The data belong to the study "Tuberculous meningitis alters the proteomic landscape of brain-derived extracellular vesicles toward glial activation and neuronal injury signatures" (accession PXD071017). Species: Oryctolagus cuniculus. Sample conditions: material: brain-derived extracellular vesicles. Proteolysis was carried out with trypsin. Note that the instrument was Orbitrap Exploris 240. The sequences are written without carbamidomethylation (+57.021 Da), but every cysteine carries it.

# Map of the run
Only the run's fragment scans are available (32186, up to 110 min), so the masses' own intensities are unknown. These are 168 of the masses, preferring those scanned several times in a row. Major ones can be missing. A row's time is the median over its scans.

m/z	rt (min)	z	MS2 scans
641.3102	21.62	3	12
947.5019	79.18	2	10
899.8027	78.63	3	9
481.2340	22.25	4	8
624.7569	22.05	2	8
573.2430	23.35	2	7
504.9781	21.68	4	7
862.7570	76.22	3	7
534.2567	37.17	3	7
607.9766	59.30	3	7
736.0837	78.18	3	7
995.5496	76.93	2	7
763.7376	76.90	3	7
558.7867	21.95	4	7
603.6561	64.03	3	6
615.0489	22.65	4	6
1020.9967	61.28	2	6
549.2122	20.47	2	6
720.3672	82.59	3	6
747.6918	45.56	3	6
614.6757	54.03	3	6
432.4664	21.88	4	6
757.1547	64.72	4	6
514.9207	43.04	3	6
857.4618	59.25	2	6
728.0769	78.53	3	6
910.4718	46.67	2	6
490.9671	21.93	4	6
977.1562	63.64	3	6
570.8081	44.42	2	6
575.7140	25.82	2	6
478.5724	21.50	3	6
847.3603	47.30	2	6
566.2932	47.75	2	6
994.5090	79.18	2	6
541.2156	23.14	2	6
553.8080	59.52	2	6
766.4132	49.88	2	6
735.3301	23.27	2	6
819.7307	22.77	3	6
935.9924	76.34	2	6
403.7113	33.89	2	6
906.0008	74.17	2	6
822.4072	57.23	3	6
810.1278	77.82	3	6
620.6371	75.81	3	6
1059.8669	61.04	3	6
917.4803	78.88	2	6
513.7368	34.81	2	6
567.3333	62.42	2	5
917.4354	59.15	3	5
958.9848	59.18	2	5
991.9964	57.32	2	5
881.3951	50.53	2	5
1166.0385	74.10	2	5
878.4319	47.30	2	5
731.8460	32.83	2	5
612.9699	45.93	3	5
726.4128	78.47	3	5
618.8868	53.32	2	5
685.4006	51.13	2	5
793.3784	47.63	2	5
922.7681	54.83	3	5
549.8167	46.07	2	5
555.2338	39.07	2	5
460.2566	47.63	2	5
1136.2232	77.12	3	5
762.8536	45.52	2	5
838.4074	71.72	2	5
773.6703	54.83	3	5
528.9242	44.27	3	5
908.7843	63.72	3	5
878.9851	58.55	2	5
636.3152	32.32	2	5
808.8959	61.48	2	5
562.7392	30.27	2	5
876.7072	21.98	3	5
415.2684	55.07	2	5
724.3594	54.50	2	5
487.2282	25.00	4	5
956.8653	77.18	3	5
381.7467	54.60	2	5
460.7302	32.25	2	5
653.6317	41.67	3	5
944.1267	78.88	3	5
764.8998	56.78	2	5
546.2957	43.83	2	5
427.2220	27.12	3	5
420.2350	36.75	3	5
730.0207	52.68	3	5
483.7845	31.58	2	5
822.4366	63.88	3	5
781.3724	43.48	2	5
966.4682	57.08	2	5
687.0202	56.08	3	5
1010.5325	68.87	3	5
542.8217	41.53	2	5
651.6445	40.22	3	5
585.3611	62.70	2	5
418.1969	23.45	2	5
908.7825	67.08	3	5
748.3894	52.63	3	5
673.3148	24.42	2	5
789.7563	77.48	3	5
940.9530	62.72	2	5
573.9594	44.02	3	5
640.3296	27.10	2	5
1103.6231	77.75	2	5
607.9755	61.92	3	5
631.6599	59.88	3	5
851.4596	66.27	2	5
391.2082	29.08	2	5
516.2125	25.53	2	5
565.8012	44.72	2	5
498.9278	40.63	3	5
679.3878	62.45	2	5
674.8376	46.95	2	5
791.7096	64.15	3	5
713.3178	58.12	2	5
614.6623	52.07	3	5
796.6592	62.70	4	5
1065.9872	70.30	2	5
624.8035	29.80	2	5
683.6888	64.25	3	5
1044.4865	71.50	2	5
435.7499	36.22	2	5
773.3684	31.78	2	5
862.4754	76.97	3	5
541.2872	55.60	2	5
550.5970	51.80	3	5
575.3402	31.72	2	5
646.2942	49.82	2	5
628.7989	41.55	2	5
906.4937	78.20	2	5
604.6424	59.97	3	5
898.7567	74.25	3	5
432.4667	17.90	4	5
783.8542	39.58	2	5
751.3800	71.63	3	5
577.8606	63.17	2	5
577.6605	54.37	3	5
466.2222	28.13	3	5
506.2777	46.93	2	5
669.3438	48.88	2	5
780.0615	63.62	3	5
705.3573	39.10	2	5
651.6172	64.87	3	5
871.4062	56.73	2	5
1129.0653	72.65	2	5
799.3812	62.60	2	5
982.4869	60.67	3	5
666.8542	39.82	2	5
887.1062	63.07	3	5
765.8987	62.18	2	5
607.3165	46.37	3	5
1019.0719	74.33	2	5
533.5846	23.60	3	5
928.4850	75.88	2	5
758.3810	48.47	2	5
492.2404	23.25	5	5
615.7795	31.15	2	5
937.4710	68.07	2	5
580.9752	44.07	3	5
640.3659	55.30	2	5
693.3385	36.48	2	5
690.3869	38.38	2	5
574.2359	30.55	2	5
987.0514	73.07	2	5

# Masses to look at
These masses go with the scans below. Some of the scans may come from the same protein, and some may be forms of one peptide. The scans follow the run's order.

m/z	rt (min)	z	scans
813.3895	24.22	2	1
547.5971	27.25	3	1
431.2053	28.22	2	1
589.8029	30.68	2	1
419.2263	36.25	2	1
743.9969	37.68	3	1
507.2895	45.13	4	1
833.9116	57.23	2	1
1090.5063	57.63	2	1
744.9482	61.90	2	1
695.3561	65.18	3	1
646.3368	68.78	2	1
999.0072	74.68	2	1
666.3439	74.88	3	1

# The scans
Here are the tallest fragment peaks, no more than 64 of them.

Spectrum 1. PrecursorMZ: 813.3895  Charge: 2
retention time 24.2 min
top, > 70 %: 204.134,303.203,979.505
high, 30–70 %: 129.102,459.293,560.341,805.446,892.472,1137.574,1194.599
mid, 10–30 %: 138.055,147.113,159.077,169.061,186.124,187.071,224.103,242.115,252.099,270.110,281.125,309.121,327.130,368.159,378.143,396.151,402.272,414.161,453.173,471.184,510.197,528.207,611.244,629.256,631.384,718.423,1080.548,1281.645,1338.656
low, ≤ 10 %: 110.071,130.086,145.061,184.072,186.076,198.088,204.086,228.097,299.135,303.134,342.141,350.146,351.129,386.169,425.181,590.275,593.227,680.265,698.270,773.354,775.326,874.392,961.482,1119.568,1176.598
Suggested sequence: EGTGSGGTSSSSATGVVGK
Reliability: good
Ions assigned: y1 (147.113); y2 (204.134); y3 (303.203); y4 (402.272); y5 (459.293); y6 (560.341); y7 (631.384); y9 (805.446); y10 (892.472); y11 (979.505); y12 (1080.548); y13 (1137.574); y14 (1194.599); y15 (1281.645); y16 (1338.656); b2 (187.071); y1-H2O (129.102); y1-NH3 (130.086); y2-H2O (186.124); y11-H2O (961.482); y13-H2O (1119.568); y14-H2O (1176.598); b2-H2O (169.061); b3-H2O (270.110); b4-H2O (327.130); b5-H2O (414.161); b6-H2O (471.184); b7-H2O (528.207); b8-H2O (629.256); a2 (159.077); int GS (145.061)

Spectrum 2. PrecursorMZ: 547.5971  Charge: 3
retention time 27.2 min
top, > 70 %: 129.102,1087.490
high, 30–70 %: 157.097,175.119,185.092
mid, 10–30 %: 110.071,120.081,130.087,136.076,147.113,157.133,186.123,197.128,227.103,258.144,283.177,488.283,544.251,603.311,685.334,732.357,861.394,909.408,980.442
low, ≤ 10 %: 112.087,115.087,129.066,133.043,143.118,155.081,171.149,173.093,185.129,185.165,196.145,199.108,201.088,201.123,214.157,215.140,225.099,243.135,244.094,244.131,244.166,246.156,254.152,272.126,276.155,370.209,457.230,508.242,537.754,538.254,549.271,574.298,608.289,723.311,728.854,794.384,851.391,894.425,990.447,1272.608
Suggested sequence: SPSPGKPEEEDELAR
Reliability: firm
Ions assigned: y1 (175.119); y2 (246.156); y4 (488.283); y5 (603.311); y6 (732.357); y7 (861.394); y8 (990.447); y9 (1087.490); y9 2+ (544.251); y11 (1272.608); y12 2+ (685.334); y13 2+ (728.854); b2 (185.092); b3 (272.126); a2 (157.097); a3 (244.131); int PG (155.081); int GK (186.123); int PE-CO (199.108); int EL-CO (215.140); int PE (227.103); int EL (243.135); int PGK (283.177); int SPGK (370.209); imm(R-NH3) (112.087)
Apparently also in the isolation window: IADGYEQAAR, 2+, precursor 547.27. Ions: b2 (185.129); y5 (574.298); y7 (794.384); y8 (909.408); y9 (980.442)

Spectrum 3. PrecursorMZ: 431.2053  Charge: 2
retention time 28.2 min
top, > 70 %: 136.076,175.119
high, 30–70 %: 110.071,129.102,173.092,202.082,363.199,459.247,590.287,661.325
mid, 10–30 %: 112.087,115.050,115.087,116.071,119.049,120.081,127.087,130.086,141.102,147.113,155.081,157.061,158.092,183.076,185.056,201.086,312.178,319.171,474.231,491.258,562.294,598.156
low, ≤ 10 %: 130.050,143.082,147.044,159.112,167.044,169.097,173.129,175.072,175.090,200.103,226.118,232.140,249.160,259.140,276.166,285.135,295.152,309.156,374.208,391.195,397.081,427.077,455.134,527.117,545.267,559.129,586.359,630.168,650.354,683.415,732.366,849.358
Suggested sequence: EAAAGEGTR
Reliability: firm
Ions assigned: y1 (175.119); y2 (276.166); y6 (590.287); y7 (661.325); y8 (732.366); b2 (201.086); y1-NH3 (158.092); y2-NH3 (259.140); b2-H2O (183.076); a2 (173.092); int AAG (200.103); imm(R-NH3) (112.087)

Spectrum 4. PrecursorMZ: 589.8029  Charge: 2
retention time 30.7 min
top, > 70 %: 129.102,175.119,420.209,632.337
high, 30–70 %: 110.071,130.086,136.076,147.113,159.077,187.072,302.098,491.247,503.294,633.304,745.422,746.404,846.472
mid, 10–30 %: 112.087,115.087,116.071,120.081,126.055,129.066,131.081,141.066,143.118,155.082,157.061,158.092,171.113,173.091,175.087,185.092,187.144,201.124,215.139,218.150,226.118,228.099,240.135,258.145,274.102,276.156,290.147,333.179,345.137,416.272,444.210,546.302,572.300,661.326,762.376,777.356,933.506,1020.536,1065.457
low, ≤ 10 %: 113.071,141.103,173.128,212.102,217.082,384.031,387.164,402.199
Suggested sequence: ASSSTLESGALR
Reliability: firm
Ions assigned: y1 (175.119); y5 (503.294); y6 (632.337); y7 (745.422); y8 (846.472); y9 (933.506); y10 (1020.536); b2 (159.077); y1-NH3 (158.092); b2-H2O (141.066); b3-H2O (228.099); a2 (131.081); int ESG (274.102); imm(R-NH3) (112.087)

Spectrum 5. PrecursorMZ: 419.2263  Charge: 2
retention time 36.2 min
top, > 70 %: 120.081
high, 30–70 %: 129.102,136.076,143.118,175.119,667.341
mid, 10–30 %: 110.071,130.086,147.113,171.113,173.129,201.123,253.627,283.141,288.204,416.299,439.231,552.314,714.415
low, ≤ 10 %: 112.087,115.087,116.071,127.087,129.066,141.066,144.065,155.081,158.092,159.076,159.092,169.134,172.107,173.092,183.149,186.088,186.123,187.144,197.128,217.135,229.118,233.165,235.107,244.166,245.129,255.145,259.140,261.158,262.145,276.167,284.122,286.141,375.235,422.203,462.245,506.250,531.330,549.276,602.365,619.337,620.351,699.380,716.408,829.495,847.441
Suggested sequence: GIDIYTR
Reliability: firm
Ions assigned: y1 (175.119); y2 (276.167); y3 (439.231); y4 (552.314); y5 (667.341); b2 (171.113); b3 (286.141); y1-NH3 (158.092); y2-NH3 (259.140); y3-NH3 (422.203); a2 (143.118); imm(R-NH3) (112.087); imm(Y) (136.076)

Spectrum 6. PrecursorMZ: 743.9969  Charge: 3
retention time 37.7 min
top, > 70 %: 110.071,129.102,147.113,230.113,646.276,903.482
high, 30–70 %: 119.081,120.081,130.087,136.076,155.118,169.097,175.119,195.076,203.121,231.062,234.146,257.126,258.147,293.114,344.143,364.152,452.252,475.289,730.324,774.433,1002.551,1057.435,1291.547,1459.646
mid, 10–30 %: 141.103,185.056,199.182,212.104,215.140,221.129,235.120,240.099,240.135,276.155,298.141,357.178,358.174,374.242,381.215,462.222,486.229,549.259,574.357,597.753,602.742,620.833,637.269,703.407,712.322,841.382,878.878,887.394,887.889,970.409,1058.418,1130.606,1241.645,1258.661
Suggested sequence: DDIIENAPAPHSEEYSGEEK
Reliability: firm
Ions assigned: y1 (147.113); y2 (276.155); y4 (462.222); y5 (549.259); y6 (712.322); y8 (970.409); y9 (1057.435); y10 2+ (597.753); y11 (1291.547); y11 2+ (646.276); y13 (1459.646); y13 2+ (730.324); y16 2+ (887.394); b2 (231.062); b3 (344.143); b15 2+ (841.382); y1-H2O (129.102); y1-NH3 (130.087); y2-H2O (258.147); y11-H2O 2+ (637.269); y16-NH3 2+ (878.878); int APA (240.135); int IEN (357.178); imm(H) (110.071); imm(Y) (136.076); y16 2+ 13C (887.889)
Apparently also in the isolation window: TQQQVEAEVTNIK, 2+, precursor 744.39. Ions: b2 (230.113); b3 (358.174); y3 (374.242); y4 (475.289); y5 (574.357); y6 (703.407); y8 (903.482); y9 (1002.551); y10 (1130.606)

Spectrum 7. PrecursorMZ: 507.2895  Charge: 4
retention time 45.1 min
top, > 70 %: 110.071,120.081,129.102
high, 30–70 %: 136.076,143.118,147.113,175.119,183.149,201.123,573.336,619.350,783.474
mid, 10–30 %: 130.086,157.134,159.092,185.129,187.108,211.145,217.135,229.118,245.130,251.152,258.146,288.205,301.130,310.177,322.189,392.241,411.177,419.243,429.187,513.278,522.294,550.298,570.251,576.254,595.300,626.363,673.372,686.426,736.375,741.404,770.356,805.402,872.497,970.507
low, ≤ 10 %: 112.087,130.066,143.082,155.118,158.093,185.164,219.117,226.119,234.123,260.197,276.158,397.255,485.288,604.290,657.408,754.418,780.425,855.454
Suggested sequence: LRNELQTDKPIVPFVEK
Reliability: firm
Ions assigned: y1 (147.113); y2 (276.158); y4 (522.294); y5 (619.350); y5 2+ (310.177); b4 (513.278); b5 (626.363); b6 (754.418); b7 (855.454); b8 (970.507); y1-H2O (129.102); y1-NH3 (130.086); y2-H2O (258.146); y2-NH3 2+ (130.066); imm(R-NH3) (112.087); imm(F) (120.081)

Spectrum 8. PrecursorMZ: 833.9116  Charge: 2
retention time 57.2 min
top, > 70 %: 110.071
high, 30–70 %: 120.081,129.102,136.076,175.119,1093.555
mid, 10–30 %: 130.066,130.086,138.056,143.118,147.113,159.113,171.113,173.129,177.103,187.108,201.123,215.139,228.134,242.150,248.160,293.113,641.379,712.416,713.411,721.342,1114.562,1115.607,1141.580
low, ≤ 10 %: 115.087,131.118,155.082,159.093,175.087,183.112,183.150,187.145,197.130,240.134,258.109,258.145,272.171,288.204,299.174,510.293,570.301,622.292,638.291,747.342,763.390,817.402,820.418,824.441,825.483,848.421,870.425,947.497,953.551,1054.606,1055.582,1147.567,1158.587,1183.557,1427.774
Suggested sequence: EQIIDTFVVESSSGR
Reliability: tentative
Ions assigned: y1 (175.119); y7 (721.342); y8 (820.418); y11 (1183.557); b2 (258.109); imm(F) (120.081)
Apparently also in the isolation window: GLGFSIAGGVGNQHIPGDNSIYVTK, 3+, precursor 834.43. Ions: y1 (147.113); b2 (171.113); b3 (228.134); y2 (248.160); y4 (510.293); y10 (1093.555); b13 (1158.587)

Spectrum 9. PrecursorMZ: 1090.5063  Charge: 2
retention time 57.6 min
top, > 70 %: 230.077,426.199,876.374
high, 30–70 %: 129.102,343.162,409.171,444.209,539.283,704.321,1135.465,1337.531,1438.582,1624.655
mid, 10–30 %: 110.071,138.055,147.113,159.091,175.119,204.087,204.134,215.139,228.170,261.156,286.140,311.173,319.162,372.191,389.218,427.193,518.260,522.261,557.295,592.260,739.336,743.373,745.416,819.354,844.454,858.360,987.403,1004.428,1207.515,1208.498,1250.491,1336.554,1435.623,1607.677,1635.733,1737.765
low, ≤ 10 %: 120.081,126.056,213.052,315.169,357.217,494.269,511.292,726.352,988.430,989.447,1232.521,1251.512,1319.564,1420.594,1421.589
Suggested sequence: no peptide assigned
Seems to contain ions of: DNLTLWTSDMQGDGEEQNK, 2+, precursor 1090.97. Ions: y1 (147.113); b2 (230.077); y2 (261.156); b3 (343.162); b4 (444.209); y4 (518.260); b5 (557.295); y6 (704.321); b6 (743.373); y8 (876.374); y9 (1004.428); y10 (1135.465); y11 (1250.491); y12 (1337.531); y13 (1438.582); y14 (1624.655)

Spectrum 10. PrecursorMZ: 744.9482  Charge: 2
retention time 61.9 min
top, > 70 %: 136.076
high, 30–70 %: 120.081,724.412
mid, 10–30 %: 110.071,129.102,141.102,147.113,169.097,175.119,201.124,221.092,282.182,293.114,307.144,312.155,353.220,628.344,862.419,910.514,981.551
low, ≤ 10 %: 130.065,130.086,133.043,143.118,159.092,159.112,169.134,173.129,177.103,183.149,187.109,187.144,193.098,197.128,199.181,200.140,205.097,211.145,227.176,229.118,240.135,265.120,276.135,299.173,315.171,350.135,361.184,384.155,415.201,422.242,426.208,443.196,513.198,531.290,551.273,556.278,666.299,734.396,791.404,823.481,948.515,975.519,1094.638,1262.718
Suggested sequence: LLPALASVPALPGNR
Reliability: firm
Ions assigned: y1 (175.119); y7 (724.412); y8 (823.481); y9 (910.514); y10 (981.551); y11 (1094.638); y13 (1262.718); b2 (227.176); y4-NH3 (426.208); a2 (199.181); int LPA (282.182); int PALA (353.220)
Apparently also in the isolation window: YGYEIPVDMLCK, 2+, precursor 744.35. Ions: y1 (147.113); b2 (221.092); y2 (307.144); b3 (384.155); b4 (513.198); y4 (551.273); y5 (666.299); y7 (862.419)

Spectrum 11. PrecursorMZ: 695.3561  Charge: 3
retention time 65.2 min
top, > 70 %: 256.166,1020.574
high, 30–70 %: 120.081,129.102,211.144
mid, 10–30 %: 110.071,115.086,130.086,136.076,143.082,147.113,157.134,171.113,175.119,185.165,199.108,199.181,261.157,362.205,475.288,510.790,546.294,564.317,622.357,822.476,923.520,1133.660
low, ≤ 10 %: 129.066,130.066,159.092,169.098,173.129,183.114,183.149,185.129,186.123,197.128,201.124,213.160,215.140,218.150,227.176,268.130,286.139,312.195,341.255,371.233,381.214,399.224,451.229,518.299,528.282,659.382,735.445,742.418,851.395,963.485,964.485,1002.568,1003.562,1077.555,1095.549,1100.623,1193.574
Suggested sequence: IHEAIIQSPPIDDFDVFK
Reliability: fair
Alternative assignments: TLSVFQAM(ox)ENRMLDRQK picked at isotope +1 (speculative)
Ions assigned (first sequence): y1 (147.113); y3 2+ (197.128); y9 (1095.549); b4 (451.229); b5 (564.317); y1-H2O (129.102); y1-NH3 (130.086); b5-H2O (546.294); b6-H2O (659.382); imm(H) (110.071); imm(F) (120.081)
Apparently also in the isolation window: AAILPTSIFLTNK, 2+, precursor 694.91. Ions: b2 (143.082); b3 (256.166); y2 (261.157); y3 (362.205); y4 (475.288); y5 (622.357); y6 (735.445); y7 (822.476); y8 (923.520); y9 (1020.574); y10 (1133.660)

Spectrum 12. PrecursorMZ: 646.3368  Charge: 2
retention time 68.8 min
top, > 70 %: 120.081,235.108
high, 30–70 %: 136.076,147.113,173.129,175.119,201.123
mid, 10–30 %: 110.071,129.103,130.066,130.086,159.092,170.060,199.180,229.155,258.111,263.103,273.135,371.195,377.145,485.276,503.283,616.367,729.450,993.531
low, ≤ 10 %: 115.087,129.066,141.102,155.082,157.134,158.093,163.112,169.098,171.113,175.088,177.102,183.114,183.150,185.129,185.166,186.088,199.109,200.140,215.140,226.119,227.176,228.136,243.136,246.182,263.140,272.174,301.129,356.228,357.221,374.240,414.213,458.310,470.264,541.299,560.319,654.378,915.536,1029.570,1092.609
Suggested sequence: DFNWLIEQVK
Reliability: firm
Ions assigned: y1 (147.113); y2 (246.182); y3 (374.240); y4 (503.283); y5 (616.367); y6 (729.450); y7 (915.536); y8 (1029.570); b2 (263.103); b3 (377.145); y1-H2O (129.103); y1-NH3 (130.086); y2-NH3 (229.155); y4-H2O (485.276); y6-H2O 2+ (356.228); a2 (235.108); int LI-CO (199.180); int QV-CO (200.140); int IE-CO (215.140); int LI (227.176); int QV (228.136); int IE (243.136); int EQ (258.111); int NW-CO (273.135); int NW (301.129); int IEQ (371.195); int NWL (414.213); int IEQV (470.264); imm(F) (120.081); imm(W) (159.092)

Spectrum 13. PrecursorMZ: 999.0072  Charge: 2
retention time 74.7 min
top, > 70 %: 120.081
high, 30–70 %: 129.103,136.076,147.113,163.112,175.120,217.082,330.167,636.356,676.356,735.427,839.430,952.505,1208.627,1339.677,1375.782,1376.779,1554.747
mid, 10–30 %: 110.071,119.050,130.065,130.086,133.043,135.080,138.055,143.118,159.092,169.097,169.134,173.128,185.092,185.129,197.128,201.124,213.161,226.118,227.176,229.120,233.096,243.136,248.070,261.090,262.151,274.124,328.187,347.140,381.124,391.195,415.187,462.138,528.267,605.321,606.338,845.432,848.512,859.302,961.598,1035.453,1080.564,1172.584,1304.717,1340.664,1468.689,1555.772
Suggested sequence: TDLLSQMQQLYATLESR
Reliability: firm
Ions assigned: y1 (175.120); y2 (262.151); y3 (391.195); y5 (605.321); y6 (676.356); y7 (839.430); y8 (952.505); y9 (1080.564); y10 (1208.627); y11 (1339.677); y13 (1554.747); b2 (217.082); b3 (330.167); int SQM (347.140); imm(Y) (136.076)

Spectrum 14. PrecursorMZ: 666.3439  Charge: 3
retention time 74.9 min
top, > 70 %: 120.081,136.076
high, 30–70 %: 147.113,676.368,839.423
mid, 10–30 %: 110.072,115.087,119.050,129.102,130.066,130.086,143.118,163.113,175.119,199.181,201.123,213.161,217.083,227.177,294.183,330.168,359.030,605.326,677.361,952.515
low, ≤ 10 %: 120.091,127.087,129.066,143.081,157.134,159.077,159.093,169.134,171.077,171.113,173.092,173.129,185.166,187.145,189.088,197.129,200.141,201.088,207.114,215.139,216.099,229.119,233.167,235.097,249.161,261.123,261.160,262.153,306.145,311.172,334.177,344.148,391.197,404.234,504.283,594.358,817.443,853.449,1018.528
Same neutral mass as scan 13, in a different charge state and at about the same time. Recurring here: that scan's b3, y1, y2, y3, y5, y6, y7 and y8.
Suggested sequence: TDLLSQMQQLYATLESR
Reliability: good
Ions assigned: y1 (175.119); y2 (262.153); y3 (391.197); y4 (504.283); y5 (605.326); y6 (676.368); y7 (839.423); y8 (952.515); b2 (217.083); b3 (330.168); a2 (189.088); imm(Y) (136.076)

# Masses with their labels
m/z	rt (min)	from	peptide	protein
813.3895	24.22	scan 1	EGTGSGGTSSSSATGVVGK	EIF3H
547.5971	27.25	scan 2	SPSPGKPEEEDELAR	CPOX
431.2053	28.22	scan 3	EAAAGEGTR	a variant or close relative of TUB
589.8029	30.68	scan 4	ASSSTLESGALR	TUB
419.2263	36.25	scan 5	GIDIYTR	ACY1
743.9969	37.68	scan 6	DDIIENAPAPHSEEYSGEEK	PRMT5
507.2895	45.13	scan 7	LRNELQTDKPIVPFVEK	ARMT1
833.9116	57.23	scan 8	EQIIDTFVVESSSGR (only a guess)	a variant or close relative of NMT1, if the peptide is right
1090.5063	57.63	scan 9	no label	-
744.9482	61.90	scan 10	LLPALASVPALPGNR	ACY1
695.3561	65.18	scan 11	IHEAIIQSPPIDDFDVFK (uncertain)	ARMT1, if the peptide is right
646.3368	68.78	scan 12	DFNWLIEQVK	ARMT1
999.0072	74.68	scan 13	TDLLSQMQQLYATLESR	KAZN
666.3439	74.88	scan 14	TDLLSQMQQLYATLESR	KAZN

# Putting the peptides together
- Scans 3 and 4: 2 peptides of Tubby-like protein (TUB, A0A5F9CCR1) or of its close relatives.
- Scans 5 and 10: 2 peptides of N-acyl-aliphatic-L-amino acid amidohydrolase (ACY1, A0A5F9DJR5). These scans cover residues 387-408 of its 408 residues.
- Scans 7 and 12: 2 peptides of Sugar phosphate phosphatase (ARMT1, G1SHQ9). These scans cover residues 65-81 and 296-305 of its 441 residues. Scan 11 may belong here too.